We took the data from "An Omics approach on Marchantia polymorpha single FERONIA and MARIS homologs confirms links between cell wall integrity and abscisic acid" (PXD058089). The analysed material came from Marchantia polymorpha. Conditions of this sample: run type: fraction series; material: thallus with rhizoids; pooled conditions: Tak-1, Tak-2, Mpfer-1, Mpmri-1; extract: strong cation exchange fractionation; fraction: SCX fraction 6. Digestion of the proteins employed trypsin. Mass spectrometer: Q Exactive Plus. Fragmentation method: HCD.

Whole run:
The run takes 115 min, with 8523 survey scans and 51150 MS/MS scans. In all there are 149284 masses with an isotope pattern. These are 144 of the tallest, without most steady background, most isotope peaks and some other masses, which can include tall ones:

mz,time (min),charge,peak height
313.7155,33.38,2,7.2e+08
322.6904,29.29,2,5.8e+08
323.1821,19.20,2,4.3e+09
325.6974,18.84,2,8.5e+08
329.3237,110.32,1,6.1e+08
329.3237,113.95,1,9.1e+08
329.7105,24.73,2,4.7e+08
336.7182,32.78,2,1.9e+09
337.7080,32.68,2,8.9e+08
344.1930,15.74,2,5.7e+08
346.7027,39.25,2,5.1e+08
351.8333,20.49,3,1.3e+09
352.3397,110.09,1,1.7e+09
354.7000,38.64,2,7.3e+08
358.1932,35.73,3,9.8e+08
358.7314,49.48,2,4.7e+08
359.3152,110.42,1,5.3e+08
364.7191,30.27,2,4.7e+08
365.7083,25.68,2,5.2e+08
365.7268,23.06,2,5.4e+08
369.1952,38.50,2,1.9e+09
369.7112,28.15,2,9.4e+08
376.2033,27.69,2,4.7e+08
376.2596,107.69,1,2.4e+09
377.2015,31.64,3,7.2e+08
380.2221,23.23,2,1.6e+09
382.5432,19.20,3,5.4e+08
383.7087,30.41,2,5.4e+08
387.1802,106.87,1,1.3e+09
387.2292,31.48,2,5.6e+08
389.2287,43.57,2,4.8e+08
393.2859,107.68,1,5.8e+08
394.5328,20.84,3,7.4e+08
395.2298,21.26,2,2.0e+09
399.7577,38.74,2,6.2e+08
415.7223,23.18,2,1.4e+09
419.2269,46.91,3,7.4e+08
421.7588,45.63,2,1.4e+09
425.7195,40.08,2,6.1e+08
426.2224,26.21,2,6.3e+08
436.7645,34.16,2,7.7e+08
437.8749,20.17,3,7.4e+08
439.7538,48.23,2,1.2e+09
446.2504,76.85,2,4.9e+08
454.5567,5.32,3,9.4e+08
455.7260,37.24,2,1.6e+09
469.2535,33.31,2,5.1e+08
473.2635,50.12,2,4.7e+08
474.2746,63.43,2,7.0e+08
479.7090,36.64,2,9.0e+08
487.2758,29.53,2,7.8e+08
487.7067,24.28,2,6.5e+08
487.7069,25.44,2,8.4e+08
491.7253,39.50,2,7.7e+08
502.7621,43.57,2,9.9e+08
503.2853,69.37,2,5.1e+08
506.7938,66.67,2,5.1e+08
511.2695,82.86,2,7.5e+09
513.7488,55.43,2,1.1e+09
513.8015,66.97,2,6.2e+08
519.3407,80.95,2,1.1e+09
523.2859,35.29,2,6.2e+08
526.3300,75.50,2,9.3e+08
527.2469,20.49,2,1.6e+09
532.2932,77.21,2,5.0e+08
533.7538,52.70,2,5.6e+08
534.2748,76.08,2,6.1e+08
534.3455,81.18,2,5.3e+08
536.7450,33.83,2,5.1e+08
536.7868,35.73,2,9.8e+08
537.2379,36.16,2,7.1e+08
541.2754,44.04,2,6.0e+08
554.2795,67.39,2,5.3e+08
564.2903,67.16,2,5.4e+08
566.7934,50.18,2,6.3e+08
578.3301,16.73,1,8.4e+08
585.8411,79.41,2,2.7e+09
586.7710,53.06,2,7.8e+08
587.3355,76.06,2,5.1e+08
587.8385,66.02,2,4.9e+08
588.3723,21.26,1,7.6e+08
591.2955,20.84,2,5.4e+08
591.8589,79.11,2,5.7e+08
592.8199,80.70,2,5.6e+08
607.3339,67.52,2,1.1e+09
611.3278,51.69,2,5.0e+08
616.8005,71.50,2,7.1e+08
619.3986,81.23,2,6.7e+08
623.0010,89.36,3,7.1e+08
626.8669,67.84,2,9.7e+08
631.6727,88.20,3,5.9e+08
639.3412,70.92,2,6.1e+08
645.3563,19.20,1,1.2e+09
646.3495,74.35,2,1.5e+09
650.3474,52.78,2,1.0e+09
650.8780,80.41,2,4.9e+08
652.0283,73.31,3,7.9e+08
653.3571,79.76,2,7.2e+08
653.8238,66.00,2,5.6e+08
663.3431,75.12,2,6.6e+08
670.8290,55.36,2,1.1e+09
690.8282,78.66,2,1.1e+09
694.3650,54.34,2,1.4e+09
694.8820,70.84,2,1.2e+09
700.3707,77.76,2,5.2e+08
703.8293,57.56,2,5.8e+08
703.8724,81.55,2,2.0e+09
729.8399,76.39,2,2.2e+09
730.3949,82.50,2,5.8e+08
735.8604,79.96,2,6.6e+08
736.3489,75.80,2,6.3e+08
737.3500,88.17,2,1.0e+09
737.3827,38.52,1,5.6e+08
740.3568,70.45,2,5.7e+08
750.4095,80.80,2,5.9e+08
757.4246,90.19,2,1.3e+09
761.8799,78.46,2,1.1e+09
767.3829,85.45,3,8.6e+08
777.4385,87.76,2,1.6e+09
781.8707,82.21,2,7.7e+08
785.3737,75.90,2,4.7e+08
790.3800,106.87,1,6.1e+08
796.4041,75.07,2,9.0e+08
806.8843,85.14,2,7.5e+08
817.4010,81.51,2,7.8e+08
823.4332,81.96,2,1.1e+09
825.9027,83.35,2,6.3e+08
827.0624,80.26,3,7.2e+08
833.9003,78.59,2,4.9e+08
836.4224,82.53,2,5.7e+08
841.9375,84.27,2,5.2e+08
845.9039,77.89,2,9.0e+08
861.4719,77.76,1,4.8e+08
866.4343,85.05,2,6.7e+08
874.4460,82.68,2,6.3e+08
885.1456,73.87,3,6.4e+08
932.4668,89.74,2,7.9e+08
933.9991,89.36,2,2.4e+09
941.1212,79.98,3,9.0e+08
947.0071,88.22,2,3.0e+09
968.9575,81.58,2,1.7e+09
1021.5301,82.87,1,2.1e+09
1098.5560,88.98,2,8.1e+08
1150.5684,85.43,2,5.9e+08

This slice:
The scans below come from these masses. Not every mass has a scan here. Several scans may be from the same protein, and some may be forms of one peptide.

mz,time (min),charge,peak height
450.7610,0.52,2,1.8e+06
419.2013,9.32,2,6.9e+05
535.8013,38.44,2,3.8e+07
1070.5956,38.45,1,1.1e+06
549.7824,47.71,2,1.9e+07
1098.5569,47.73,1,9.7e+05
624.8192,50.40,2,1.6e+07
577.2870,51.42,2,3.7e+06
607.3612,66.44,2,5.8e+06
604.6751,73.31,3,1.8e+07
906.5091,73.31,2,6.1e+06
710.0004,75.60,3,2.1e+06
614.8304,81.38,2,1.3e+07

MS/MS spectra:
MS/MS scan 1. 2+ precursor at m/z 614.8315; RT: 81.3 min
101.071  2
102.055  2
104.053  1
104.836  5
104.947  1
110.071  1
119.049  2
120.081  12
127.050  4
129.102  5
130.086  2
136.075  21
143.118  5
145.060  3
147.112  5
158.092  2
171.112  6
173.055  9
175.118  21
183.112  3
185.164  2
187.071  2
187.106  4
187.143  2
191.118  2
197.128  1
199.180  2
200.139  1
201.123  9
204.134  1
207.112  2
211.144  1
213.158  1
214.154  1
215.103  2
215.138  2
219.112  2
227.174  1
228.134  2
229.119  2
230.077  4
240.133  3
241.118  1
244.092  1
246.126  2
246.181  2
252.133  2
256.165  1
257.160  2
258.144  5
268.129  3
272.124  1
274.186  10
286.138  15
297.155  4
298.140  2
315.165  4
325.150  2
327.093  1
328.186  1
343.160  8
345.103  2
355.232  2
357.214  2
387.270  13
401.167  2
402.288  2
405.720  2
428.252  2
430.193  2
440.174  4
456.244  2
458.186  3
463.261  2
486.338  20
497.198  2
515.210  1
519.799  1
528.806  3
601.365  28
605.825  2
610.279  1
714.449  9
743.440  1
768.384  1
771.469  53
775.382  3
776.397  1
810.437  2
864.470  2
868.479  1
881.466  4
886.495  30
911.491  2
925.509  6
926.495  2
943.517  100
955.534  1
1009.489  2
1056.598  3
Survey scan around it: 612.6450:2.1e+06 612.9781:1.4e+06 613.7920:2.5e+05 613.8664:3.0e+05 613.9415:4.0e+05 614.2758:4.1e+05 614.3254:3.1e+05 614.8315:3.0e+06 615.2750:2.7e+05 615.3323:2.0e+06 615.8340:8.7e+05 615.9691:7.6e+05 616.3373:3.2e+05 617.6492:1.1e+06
Assignment: GDIGDGLDVLVR
How sure: 99%
From: GTP cyclohydrolase II domain-containing protein (AXG93_2402s1330, A0A176VTD7)
Fragment matches: 175.118 -> y1, 274.186 -> y2, 387.270 -> y3, 486.338 -> y4, 601.365 -> y5, 714.449 -> y6, 771.469 -> y7, 886.495 -> y8, 943.517 -> y9, 1056.598 -> y10, 528.806 -> y10²⁺, 173.055 -> b2, 286.138 -> b3, 343.160 -> b4, 458.186 -> b5, 515.210 -> b6, 158.092 -> y1-NH3, 257.160 -> y2-NH3, 868.479 -> y8-H2O, 925.509 -> y9-H2O, 926.495 -> y9-NH3, 463.261 -> y9-H2O²⁺, 519.799 -> y10-H2O²⁺, 268.129 -> b3-H2O, 325.150 -> b4-H2O, 440.174 -> b5-H2O, 497.198 -> b6-H2O, 610.279 -> b7-H2O, 145.060 -> a2, 258.144 -> a3, 315.165 -> a4, 430.193 -> a5, 605.825 -> parent-H2O²⁺, 143.118 -> int(IG-CO), 171.112 -> int(IG), 185.164 -> int(VL-CO), 187.106 -> int(DV-CO), 201.123 -> int(DI-CO), 213.158 -> int(VL), 215.103 -> int(DV), 229.119 -> int(DI), 230.077 -> int(GDG), 328.186 -> int(LDV), 401.167 -> int(DIGD)

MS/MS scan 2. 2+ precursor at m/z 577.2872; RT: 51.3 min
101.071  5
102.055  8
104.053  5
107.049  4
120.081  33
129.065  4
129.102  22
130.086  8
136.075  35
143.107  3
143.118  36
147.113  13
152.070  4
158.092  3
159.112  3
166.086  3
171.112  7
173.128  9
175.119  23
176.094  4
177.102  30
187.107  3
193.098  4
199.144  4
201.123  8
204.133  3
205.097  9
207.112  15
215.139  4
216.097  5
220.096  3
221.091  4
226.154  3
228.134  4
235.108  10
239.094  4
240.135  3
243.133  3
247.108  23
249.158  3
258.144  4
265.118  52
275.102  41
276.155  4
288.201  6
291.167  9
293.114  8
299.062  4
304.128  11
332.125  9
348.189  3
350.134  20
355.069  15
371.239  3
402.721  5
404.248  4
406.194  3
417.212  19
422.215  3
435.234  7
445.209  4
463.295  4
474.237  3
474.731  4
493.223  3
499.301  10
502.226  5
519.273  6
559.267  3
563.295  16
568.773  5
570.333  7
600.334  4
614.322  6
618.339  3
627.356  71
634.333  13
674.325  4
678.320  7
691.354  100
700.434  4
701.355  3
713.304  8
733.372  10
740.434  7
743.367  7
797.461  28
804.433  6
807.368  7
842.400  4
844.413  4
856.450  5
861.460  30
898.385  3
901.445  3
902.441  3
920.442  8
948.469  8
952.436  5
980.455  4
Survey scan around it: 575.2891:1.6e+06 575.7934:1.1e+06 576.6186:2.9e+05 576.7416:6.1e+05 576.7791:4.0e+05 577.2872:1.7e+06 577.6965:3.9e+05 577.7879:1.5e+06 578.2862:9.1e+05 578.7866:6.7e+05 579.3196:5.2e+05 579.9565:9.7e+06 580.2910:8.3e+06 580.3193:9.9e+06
Assignment: EYGIGAQM(ox)LR
How sure: 99%
From: GTP cyclohydrolase II domain-containing protein (AXG93_2402s1330, A0A176VTD7)
Fragment matches: 175.119 -> y1, 288.201 -> y2, 435.234 -> y3, 563.295 -> y4, 634.333 -> y5, 691.354 -> y6, 804.433 -> y7, 402.721 -> y7²⁺, 861.460 -> y8, 293.114 -> b2, 350.134 -> b3, 158.092 -> y1-NH3, 371.239 -> y3-CH4SO, 499.301 -> y4-CH4SO, 570.333 -> y5-CH4SO, 627.356 -> y6-CH4SO, 674.325 -> y6-NH3, 797.461 -> y8-CH4SO, 275.102 -> b2-H2O, 332.125 -> b3-H2O, 445.209 -> b4-H2O, 502.226 -> b5-H2O, 102.055 -> a1, 265.118 -> a2, 568.773 -> parent-NH3²⁺, 228.134 -> int(GIG), 101.071 -> imm Q, 104.053 -> imm M, 136.075 -> imm Y

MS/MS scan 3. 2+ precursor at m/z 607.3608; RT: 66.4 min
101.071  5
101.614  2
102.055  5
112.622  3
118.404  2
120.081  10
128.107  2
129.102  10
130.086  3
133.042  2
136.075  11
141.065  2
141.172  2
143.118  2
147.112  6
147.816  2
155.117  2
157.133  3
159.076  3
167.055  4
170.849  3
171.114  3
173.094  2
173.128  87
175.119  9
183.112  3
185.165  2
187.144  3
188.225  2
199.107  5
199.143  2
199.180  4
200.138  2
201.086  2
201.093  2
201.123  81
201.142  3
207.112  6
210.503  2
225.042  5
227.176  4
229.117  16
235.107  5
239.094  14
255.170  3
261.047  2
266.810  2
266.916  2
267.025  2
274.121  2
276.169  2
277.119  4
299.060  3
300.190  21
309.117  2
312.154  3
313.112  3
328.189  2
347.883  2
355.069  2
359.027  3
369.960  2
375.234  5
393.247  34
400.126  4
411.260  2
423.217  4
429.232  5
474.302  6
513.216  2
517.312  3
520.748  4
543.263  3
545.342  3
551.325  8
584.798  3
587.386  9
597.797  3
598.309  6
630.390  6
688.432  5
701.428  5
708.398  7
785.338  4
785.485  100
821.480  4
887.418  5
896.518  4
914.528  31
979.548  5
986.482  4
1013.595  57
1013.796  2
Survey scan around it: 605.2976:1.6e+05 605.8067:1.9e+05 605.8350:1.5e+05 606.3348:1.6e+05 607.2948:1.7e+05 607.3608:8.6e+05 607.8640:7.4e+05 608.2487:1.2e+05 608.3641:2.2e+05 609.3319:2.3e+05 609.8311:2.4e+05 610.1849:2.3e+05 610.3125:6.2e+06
Assignment: TVVEPTLVVTR
How sure: 99%
From: Glycosyltransferase 61 catalytic domain-containing protein (AXG93_1154s1270, A0A176WSZ8)
Fragment matches: 175.119 -> y1, 276.169 -> y2, 375.234 -> y3, 474.302 -> y4, 587.386 -> y5, 688.432 -> y6, 785.485 -> y7, 393.247 -> y7²⁺, 914.528 -> y8, 1013.595 -> y9, 201.123 -> b2, 300.190 -> b3, 429.232 -> b4, 896.518 -> y8-H2O, 183.112 -> b2-H2O, 821.480 -> b8-H2O, 173.128 -> a2, 171.114 -> int(PT-CO), 199.107 -> int(PT), 199.143 -> int(VV), 229.117 -> int(VE), 411.260 -> int(PTLV), 102.055 -> imm E

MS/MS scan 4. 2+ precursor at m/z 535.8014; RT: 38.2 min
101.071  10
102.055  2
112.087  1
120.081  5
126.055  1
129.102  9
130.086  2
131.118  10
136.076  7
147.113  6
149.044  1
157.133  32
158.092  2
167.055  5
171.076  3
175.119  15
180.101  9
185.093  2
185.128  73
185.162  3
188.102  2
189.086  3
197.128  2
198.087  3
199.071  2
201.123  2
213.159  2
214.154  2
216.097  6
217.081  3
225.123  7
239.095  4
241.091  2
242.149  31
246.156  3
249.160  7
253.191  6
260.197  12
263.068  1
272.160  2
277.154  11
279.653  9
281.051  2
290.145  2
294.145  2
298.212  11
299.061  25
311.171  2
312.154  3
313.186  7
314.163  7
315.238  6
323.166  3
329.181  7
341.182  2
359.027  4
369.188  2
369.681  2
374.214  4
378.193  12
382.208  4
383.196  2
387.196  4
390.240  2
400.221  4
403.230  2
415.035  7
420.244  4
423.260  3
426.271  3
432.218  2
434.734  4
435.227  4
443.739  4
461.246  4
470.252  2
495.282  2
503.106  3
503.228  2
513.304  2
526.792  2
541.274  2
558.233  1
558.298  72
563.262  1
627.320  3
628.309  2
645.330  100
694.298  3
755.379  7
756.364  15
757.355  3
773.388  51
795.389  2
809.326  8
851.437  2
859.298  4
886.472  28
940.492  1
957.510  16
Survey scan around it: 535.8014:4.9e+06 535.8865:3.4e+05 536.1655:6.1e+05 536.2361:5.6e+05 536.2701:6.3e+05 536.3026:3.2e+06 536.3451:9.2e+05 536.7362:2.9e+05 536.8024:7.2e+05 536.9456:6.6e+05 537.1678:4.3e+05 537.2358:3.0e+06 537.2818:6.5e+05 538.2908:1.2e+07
Assignment: IALQSPSGAAR
How sure: 99%
From: ATP-dependent Clp protease proteolytic subunit (AXG93_855s1080, A0A176VWM5)
Fragment matches: 175.119 -> y1, 246.156 -> y2, 374.214 -> y4, 461.246 -> y5, 558.298 -> y6, 279.653 -> y6²⁺, 645.330 -> y7, 323.166 -> y7²⁺, 773.388 -> y8, 387.196 -> y8²⁺, 886.472 -> y9, 443.739 -> y9²⁺, 957.510 -> y10, 185.128 -> b2, 298.212 -> b3, 426.271 -> b4, 513.304 -> b5, 158.092 -> y1-NH3, 541.274 -> y6-NH3, 627.320 -> y7-H2O, 628.309 -> y7-NH3, 314.163 -> y7-H2O²⁺, 755.379 -> y8-H2O, 756.364 -> y8-NH3, 378.193 -> y8-H2O²⁺, 434.734 -> y9-H2O²⁺, 435.227 -> y9-NH3²⁺, 470.252 -> y10-H2O²⁺, 157.133 -> a2, 526.792 -> parent-H2O²⁺, 185.093 -> int(SP), 188.102 -> int(QS-CO), 198.087 -> int(QS-H2O), 214.154 -> int(LQ-CO), 216.097 -> int(QS), 242.149 -> int(LQ), 311.171 -> int(LQS-H2O), 313.186 -> int(ALQ), 329.181 -> int(LQS), 400.221 -> int(ALQS), 101.071 -> imm Q, 112.087 -> imm R-NH3

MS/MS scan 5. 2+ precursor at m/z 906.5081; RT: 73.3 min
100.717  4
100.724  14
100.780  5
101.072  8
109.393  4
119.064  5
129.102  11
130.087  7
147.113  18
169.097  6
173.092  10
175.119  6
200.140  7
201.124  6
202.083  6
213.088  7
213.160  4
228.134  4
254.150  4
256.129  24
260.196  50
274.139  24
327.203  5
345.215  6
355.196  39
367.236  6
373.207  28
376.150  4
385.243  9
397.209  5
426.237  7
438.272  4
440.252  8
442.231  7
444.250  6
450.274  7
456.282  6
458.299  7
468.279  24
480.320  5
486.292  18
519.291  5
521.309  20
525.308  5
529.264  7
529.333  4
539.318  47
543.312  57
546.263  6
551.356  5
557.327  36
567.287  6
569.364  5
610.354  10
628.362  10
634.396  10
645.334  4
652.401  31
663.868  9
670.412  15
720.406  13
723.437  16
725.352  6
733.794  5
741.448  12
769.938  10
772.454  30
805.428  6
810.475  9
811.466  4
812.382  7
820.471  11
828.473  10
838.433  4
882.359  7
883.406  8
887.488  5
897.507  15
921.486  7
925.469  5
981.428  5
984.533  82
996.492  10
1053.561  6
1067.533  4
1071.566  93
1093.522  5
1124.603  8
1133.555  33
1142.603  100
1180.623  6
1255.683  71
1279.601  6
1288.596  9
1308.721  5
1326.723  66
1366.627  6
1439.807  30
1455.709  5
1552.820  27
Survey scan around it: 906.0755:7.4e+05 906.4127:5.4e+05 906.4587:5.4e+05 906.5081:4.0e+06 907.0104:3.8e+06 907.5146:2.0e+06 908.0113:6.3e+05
Assignment: TATVLALASPDTKPADLK
How sure: 99%
From: GTP cyclohydrolase II domain-containing protein (AXG93_2402s1330, A0A176VTD7)
Fragment matches: 147.113 -> y1, 260.196 -> y2, 543.312 -> y5, 772.454 -> y7, 887.488 -> y8, 984.533 -> y9, 1071.566 -> y10, 1142.603 -> y11, 1255.683 -> y12, 1326.723 -> y13, 663.868 -> y13²⁺, 1439.807 -> y14, 720.406 -> y14²⁺, 769.938 -> y15²⁺, 820.471 -> y16²⁺, 173.092 -> b2, 274.139 -> b3, 373.207 -> b4, 486.292 -> b5, 557.327 -> b6, 670.412 -> b7, 741.448 -> b8, 828.473 -> b9, 1552.820 -> b16, 129.102 -> y1-H2O, 130.087 -> y1-NH3, 1053.561 -> y10-H2O, 1308.721 -> y13-H2O, 811.466 -> y16-H2O²⁺, 256.129 -> b3-H2O, 355.196 -> b4-H2O, 468.279 -> b5-H2O, 539.318 -> b6-H2O, 652.401 -> b7-H2O, 723.437 -> b8-H2O, 810.475 -> b9-H2O, 345.215 -> a4, 458.299 -> a5, 529.333 -> a6, 897.507 -> parent-H2O²⁺, 169.097 -> int(PA), 201.124 -> int(TV), 213.088 -> int(PD), 213.160 -> int(VL), 327.203 -> int(TKP), 385.243 -> int(ATVL), 397.209 -> int(PADL), 442.231 -> int(PDTK)

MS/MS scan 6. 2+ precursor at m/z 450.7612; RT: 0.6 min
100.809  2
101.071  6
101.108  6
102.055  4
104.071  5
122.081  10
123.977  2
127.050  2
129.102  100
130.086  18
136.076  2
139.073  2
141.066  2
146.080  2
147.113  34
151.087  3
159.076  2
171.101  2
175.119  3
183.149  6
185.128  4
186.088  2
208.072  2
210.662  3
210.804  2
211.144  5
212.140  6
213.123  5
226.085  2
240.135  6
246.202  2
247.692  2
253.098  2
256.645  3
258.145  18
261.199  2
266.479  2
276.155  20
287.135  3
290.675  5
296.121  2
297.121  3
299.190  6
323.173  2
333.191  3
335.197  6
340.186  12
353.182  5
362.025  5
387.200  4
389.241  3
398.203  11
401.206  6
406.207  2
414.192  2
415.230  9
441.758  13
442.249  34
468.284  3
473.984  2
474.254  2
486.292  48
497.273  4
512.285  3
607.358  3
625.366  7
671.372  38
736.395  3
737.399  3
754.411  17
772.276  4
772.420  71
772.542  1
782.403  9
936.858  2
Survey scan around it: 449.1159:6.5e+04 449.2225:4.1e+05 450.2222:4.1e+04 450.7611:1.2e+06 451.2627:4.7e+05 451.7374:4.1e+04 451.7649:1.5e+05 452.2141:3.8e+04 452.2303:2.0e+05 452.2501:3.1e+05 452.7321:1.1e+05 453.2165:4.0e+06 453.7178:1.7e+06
Assignment: KTGQPIEK
How sure: 99%
From: ATP-dependent Clp protease proteolytic subunit (AXG93_855s1080, A0A176VWM5)
Fragment matches: 147.113 -> y1, 276.155 -> y2, 389.241 -> y3, 486.292 -> y4, 671.372 -> y6, 772.420 -> y7, 415.230 -> b4, 512.285 -> b5, 256.645 -> b5²⁺, 625.366 -> b6, 754.411 -> b7, 129.102 -> y1-H2O, 130.086 -> y1-NH3, 258.145 -> y2-H2O, 468.284 -> y4-H2O, 212.140 -> b2-H2O, 213.123 -> b2-NH3, 398.203 -> b4-NH3, 607.358 -> b6-H2O, 736.395 -> b7-H2O, 101.108 -> a1, 441.758 -> parent-H2O²⁺, 442.249 -> parent-NH3²⁺, 141.066 -> int(TG-H2O), 159.076 -> int(TG), 183.149 -> int(PI-CO), 186.088 -> int(GQ), 211.144 -> int(PI), 287.135 -> int(TGQ), 340.186 -> int(PIE), 101.071 -> imm Q, 102.055 -> imm E

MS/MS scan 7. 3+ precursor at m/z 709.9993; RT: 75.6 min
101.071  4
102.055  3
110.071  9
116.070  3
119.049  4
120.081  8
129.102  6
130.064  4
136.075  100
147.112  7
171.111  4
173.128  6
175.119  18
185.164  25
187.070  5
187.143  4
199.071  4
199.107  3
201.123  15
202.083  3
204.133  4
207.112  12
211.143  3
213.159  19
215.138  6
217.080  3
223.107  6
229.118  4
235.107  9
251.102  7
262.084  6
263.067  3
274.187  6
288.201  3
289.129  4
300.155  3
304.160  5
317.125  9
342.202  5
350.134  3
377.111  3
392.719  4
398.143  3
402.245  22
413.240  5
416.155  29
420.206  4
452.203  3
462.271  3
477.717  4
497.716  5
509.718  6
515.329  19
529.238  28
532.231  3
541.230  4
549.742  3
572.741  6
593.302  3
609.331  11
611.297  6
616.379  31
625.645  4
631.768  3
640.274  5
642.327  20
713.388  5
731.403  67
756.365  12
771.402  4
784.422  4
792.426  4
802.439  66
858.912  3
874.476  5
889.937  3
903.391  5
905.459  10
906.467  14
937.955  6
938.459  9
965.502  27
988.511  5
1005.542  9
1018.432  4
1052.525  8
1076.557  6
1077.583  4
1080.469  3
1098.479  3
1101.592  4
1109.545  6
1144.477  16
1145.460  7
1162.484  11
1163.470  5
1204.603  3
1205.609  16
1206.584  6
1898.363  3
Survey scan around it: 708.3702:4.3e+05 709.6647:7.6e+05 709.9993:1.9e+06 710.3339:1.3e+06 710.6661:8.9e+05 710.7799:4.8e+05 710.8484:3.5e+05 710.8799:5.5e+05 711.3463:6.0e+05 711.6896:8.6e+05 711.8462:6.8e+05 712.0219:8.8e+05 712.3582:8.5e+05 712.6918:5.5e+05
Assignment: DYHIINM(ox)DGSYADTIQVR via the M+1 peak
How sure: 99%
From: Glycosyltransferase 61 catalytic domain-containing protein (AXG93_1154s1270, A0A176WSZ8)
Fragment matches: 175.119 -> y1, 274.187 -> y2, 402.245 -> y3, 515.329 -> y4, 616.379 -> y5, 731.403 -> y6, 802.439 -> y7, 965.502 -> y8, 1052.525 -> y9, 416.155 -> b3, 529.238 -> b4, 642.327 -> b5, 756.365 -> b6, 452.203 -> b7²⁺, 1018.432 -> b8, 509.718 -> b8²⁺, 1162.484 -> b10, 713.388 -> y6-H2O, 784.422 -> y7-H2O, 392.719 -> y7-H2O²⁺, 398.143 -> b3-H2O, 1098.479 -> b10-CH4SO, 1144.477 -> b10-H2O, 1145.460 -> b10-NH3, 572.741 -> b10-H2O²⁺, 251.102 -> a2, 187.070 -> int(AD), 187.143 -> int(TI-CO), 199.071 -> int(DT-H2O), 207.112 -> int(YA-CO), 215.138 -> int(TI), 217.080 -> int(DT), 235.107 -> int(YA), 262.084 -> int(NM(ox)), 263.067 -> int(M(ox)D), 350.134 -> int(YAD), 377.111 -> int(NM(ox)D), 101.071 -> imm Q, 110.071 -> imm H, 136.075 -> imm Y

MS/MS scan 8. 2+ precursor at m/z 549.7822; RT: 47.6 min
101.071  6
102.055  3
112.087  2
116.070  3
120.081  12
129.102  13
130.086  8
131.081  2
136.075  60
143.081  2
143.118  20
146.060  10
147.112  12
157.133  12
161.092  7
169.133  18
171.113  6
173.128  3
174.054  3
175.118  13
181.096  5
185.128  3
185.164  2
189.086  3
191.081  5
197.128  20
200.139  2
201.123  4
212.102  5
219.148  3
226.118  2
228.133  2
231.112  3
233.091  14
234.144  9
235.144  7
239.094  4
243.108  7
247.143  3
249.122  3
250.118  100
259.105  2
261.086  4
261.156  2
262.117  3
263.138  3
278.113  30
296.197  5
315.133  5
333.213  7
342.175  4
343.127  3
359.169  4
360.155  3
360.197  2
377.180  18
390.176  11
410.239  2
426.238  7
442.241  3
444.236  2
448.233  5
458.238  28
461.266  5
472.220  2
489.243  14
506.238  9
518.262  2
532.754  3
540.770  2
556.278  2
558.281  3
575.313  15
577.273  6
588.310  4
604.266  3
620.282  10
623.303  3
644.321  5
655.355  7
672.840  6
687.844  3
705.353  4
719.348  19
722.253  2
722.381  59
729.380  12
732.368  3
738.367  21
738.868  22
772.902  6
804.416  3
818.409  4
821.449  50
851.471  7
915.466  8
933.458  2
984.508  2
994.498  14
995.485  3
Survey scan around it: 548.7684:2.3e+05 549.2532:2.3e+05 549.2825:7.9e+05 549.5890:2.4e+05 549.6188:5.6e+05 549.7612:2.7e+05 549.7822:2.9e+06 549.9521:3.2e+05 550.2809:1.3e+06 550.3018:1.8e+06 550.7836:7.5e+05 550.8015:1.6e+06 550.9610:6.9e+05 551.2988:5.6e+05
Assignment: NYVFNQVSK
How sure: 99%
From: ATP-dependent Clp protease proteolytic subunit (AXG93_855s1080, A0A176VWM5)
Fragment matches: 147.112 -> y1, 234.144 -> y2, 333.213 -> y3, 461.266 -> y4, 575.313 -> y5, 722.381 -> y6, 821.449 -> y7, 984.508 -> y8, 278.113 -> b2, 377.180 -> b3, 129.102 -> y1-H2O, 130.086 -> y1-NH3, 558.281 -> y5-NH3, 705.353 -> y6-NH3, 804.416 -> y7-NH3, 261.086 -> b2-NH3, 359.169 -> b3-H2O, 360.155 -> b3-NH3, 506.238 -> b4-H2O, 620.282 -> b5-H2O, 250.118 -> a2, 540.770 -> parent-H2O²⁺, 200.139 -> int(QV-CO), 219.148 -> int(VF-CO), 228.133 -> int(QV), 235.144 -> int(YV-CO), 243.108 -> int(NQ), 247.143 -> int(VF), 262.117 -> int(FN), 263.138 -> int(YV), 342.175 -> int(NQV), 390.176 -> int(FNQ), 489.243 -> int(VFNQ), 101.071 -> imm Q, 120.081 -> imm F, 136.075 -> imm Y

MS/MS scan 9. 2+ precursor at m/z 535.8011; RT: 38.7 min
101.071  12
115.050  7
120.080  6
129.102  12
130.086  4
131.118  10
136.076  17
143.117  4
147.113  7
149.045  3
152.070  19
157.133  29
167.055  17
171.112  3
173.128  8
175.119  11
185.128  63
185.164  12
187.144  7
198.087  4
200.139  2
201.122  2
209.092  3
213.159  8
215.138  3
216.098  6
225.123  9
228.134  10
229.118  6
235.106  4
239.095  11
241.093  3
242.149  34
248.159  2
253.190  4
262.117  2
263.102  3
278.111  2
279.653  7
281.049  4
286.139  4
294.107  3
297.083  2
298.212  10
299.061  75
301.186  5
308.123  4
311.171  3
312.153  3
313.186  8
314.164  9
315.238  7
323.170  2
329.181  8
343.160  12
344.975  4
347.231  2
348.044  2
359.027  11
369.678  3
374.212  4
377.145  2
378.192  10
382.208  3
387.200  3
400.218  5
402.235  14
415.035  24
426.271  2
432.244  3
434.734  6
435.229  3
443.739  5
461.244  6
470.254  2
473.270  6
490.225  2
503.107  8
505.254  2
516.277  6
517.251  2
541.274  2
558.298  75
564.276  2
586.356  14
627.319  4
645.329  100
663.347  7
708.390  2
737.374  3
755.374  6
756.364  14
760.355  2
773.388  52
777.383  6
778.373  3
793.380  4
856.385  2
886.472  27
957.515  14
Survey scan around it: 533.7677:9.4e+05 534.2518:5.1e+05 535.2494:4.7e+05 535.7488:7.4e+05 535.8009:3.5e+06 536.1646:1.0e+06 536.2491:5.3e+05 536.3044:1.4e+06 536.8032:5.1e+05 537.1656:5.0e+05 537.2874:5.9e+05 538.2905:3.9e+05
The same precursor as scan 4. The peaks in common include scan 4's y6²⁺, y7, y7²⁺, y8, y8²⁺, y9, y9²⁺ and y10.
Assignment: IALQSPSGAAR
How sure: 99%
From: ATP-dependent Clp protease proteolytic subunit (AXG93_855s1080, A0A176VWM5)
Fragment matches: 175.119 -> y1, 374.212 -> y4, 461.244 -> y5, 558.298 -> y6, 279.653 -> y6²⁺, 645.329 -> y7, 323.170 -> y7²⁺, 773.388 -> y8, 387.200 -> y8²⁺, 886.472 -> y9, 443.739 -> y9²⁺, 957.515 -> y10, 185.128 -> b2, 298.212 -> b3, 426.271 -> b4, 541.274 -> y6-NH3, 627.319 -> y7-H2O, 314.164 -> y7-H2O²⁺, 755.374 -> y8-H2O, 756.364 -> y8-NH3, 378.192 -> y8-H2O²⁺, 434.734 -> y9-H2O²⁺, 435.229 -> y9-NH3²⁺, 470.254 -> y10-H2O²⁺, 737.374 -> b8-NH3, 157.133 -> a2, 198.087 -> int(QS-H2O), 216.098 -> int(QS), 242.149 -> int(LQ), 311.171 -> int(LQS-H2O), 313.186 -> int(ALQ), 329.181 -> int(LQS), 400.218 -> int(ALQS), 101.071 -> imm Q

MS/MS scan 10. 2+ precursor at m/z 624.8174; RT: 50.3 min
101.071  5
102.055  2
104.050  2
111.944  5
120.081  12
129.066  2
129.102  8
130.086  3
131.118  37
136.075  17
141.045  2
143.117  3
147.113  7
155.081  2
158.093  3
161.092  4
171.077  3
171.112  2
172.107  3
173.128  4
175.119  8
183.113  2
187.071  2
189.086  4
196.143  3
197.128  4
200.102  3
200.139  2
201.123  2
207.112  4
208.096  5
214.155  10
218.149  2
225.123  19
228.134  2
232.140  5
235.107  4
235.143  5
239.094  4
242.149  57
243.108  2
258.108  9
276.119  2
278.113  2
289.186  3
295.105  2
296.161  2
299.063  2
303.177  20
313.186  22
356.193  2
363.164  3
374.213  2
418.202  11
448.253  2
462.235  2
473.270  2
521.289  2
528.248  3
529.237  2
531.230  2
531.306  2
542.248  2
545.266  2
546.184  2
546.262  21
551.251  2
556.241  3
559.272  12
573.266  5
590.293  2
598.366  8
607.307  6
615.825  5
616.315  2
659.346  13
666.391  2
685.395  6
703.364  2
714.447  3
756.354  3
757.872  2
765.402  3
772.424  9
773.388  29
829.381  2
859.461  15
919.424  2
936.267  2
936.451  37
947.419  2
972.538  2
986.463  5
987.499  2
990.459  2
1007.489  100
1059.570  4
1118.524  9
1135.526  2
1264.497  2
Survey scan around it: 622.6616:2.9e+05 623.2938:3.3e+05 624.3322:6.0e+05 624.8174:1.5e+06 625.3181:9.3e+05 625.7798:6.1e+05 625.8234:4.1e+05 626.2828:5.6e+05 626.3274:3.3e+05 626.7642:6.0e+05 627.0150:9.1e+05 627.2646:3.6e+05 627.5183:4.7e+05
Assignment: LQAYNLQDAGR
How sure: 99%
From: GTP cyclohydrolase II domain-containing protein (AXG93_2402s1330, A0A176VTD7)
Fragment matches: 175.119 -> y1, 232.140 -> y2, 303.177 -> y3, 418.202 -> y4, 546.262 -> y5, 659.346 -> y6, 773.388 -> y7, 936.451 -> y8, 1007.489 -> y9, 242.149 -> b2, 313.186 -> b3, 590.293 -> b5, 158.093 -> y1-NH3, 528.248 -> y5-H2O, 529.237 -> y5-NH3, 756.354 -> y7-NH3, 919.424 -> y8-NH3, 990.459 -> y9-NH3, 1118.524 -> y10-NH3, 559.272 -> y10-H2O²⁺, 225.123 -> b2-NH3, 296.161 -> b3-NH3, 573.266 -> b5-NH3, 214.155 -> a2, 129.066 -> int(AG), 172.107 -> int(QA-CO), 187.071 -> int(DA), 200.102 -> int(QA), 200.139 -> int(NL-CO), 207.112 -> int(AY-CO), 228.134 -> int(NL), 235.107 -> int(AY), 278.113 -> int(YN), 356.193 -> int(NLQ), 363.164 -> int(QAY), 462.235 -> int(AYNL), 101.071 -> imm Q, 136.075 -> imm Y

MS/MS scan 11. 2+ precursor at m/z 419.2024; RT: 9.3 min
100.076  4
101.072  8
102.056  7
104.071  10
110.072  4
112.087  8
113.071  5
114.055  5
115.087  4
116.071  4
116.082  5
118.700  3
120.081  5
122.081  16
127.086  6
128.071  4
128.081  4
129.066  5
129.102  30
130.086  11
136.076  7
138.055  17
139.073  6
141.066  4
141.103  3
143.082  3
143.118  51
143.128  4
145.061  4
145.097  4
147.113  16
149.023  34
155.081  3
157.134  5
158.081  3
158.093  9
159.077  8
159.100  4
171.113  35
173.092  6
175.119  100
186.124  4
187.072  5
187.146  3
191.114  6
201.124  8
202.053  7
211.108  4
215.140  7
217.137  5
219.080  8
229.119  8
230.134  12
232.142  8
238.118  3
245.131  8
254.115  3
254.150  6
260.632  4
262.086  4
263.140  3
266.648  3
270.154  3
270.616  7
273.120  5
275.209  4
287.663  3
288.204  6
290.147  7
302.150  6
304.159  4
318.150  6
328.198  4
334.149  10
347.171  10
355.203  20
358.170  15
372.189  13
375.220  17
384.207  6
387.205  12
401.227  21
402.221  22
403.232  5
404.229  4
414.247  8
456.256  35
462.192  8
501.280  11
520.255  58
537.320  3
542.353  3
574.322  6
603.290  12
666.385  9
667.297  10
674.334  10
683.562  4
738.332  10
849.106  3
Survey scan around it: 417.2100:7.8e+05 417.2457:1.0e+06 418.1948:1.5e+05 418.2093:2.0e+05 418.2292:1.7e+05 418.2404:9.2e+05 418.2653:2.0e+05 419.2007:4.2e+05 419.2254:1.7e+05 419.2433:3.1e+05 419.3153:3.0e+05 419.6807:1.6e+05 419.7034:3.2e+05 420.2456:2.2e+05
Assignment: VAM(ox)PM(ox)TR
How sure: 95%
From: ATP-dependent Clp protease proteolytic subunit (AXG93_855s1080, A0A176VWM5)
Fragment matches: 175.119 -> y1, 520.255 -> y4, 260.632 -> y4²⁺, 667.297 -> y5, 334.149 -> y5²⁺, 738.332 -> y6, 171.113 -> b2, 318.150 -> b3, 158.093 -> y1-NH3, 456.256 -> y4-CH4SO, 603.290 -> y5-CH4SO, 302.150 -> y5-CH4SO²⁺, 674.334 -> y6-CH4SO, 254.150 -> b3-CH4SO, 143.118 -> a2, 387.205 -> parent-CH4SO²⁺, 112.087 -> imm R-NH3

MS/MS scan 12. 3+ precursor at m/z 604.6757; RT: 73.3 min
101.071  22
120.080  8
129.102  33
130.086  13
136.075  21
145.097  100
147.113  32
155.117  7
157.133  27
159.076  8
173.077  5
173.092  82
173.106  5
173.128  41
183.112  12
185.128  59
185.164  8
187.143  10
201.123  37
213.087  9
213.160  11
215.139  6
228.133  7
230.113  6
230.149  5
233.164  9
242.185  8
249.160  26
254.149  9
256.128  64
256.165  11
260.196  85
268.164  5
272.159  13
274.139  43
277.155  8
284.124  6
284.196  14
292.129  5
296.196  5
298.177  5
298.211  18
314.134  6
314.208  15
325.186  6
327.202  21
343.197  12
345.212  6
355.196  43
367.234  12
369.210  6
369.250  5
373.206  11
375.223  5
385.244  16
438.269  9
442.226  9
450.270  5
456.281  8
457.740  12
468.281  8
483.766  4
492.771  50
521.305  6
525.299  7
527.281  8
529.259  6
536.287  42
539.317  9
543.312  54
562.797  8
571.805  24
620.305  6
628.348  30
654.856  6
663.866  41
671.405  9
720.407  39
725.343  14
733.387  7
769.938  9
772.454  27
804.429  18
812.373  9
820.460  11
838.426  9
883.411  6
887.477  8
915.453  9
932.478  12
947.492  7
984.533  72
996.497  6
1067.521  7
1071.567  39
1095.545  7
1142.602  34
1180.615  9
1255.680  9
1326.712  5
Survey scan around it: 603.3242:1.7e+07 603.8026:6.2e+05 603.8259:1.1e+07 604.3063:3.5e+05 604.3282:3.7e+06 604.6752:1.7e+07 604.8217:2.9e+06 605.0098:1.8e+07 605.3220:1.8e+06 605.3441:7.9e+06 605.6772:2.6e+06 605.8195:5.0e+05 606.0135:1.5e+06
Same neutral mass as scan 5, in a different charge state and at about the same time. Shared peaks include that scan's y10, y11, y12, y13, y13²⁺, y14²⁺, y15²⁺ and y16²⁺.
Assignment: TATVLALASPDTKPADLK
How sure: 99%
From: GTP cyclohydrolase II domain-containing protein (AXG93_2402s1330, A0A176VTD7)
Fragment matches: 147.113 -> y1, 260.196 -> y2, 375.223 -> y3, 543.312 -> y5, 272.159 -> y5²⁺, 671.405 -> y6, 772.454 -> y7, 887.477 -> y8, 984.533 -> y9, 492.771 -> y9²⁺, 1071.567 -> y10, 536.287 -> y10²⁺, 1142.602 -> y11, 571.805 -> y11²⁺, 1255.680 -> y12, 628.348 -> y12²⁺, 1326.712 -> y13, 663.866 -> y13²⁺, 720.407 -> y14²⁺, 769.938 -> y15²⁺, 820.460 -> y16²⁺, 173.092 -> b2, 274.139 -> b3, 373.206 -> b4, 129.102 -> y1-H2O, 130.086 -> y1-NH3, 242.185 -> y2-H2O, 525.299 -> y5-H2O, 327.202 -> y6-H2O²⁺, 483.766 -> y9-H2O²⁺, 527.281 -> y10-H2O²⁺, 562.797 -> y11-H2O²⁺, 654.856 -> y13-H2O²⁺, 256.128 -> b3-H2O, 355.196 -> b4-H2O, 468.281 -> b5-H2O, 539.317 -> b6-H2O, 145.097 -> a2, 345.212 -> a4, 157.133 -> int(LA-CO), 159.076 -> int(AS), 173.128 -> int(TV-CO), 183.112 -> int(TV-H2O), 185.128 -> int(LA), 185.164 -> int(VL-CO), 201.123 -> int(TV), 213.087 -> int(PD), 213.160 -> int(VL), 230.149 -> int(TK), 256.165 -> int(ALA), 284.124 -> int(PAD), 284.196 -> int(VLA), 296.196 -> int(TVL-H2O), 298.211 -> int(LAL), 314.134 -> int(PDT), 314.208 -> int(TVL), 343.197 -> int(ALAS), 369.210 -> int(LASP), 369.250 -> int(LALA), 385.244 -> int(ATVL), 442.226 -> int(PDTK)

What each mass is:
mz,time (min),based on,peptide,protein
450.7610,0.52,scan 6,KTGQPIEK,ATP-dependent Clp protease proteolytic subunit (A0A176VWM5)
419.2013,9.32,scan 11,VAM(ox)PM(ox)TR,ATP-dependent Clp protease proteolytic subunit (A0A176VWM5)
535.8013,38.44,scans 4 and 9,IALQSPSGAAR,ATP-dependent Clp protease proteolytic subunit (A0A176VWM5)
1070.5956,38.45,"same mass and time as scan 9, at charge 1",IALQSPSGAAR,ATP-dependent Clp protease proteolytic subunit (A0A176VWM5)
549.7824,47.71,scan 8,NYVFNQVSK,ATP-dependent Clp protease proteolytic subunit (A0A176VWM5)
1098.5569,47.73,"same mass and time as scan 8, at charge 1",NYVFNQVSK,ATP-dependent Clp protease proteolytic subunit (A0A176VWM5)
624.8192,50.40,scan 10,LQAYNLQDAGR,GTP cyclohydrolase II domain-containing protein (A0A176VTD7)
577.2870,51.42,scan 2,EYGIGAQM(ox)LR,GTP cyclohydrolase II domain-containing protein (A0A176VTD7)
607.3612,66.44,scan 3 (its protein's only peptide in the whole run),TVVEPTLVVTR,Glycosyltransferase 61 catalytic domain-containing protein (A0A176WSZ8) (rests on one peptide)
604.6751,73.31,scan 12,TATVLALASPDTKPADLK,GTP cyclohydrolase II domain-containing protein (A0A176VTD7)
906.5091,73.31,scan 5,TATVLALASPDTKPADLK,GTP cyclohydrolase II domain-containing protein (A0A176VTD7)
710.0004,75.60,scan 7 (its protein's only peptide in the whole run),DYHIINM(ox)DGSYADTIQVR via the M+1 peak,Glycosyltransferase 61 catalytic domain-containing protein (A0A176WSZ8) (rests on one peptide)
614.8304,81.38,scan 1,GDIGDGLDVLVR,GTP cyclohydrolase II domain-containing protein (A0A176VTD7)

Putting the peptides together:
- Scans 1, 2, 5, 10 and 12: 4 peptides of GTP cyclohydrolase II domain-containing protein (AXG93_2402s1330, A0A176VTD7). These scans cover residues 241-258, 378-389, 443-453 and 470-479 of its 557 residues.
- Scans 3 and 7: 2 peptides of Glycosyltransferase 61 catalytic domain-containing protein (AXG93_1154s1270, A0A176WSZ8). These scans cover residues 219-229 and 493-510 of its 527 residues.
- Scans 4, 6, 8, 9 and 11: 4 peptides of ATP-dependent Clp protease proteolytic subunit (AXG93_855s1080, A0A176VWM5). These scans cover residues 204-221 and 239-255 of its 301 residues.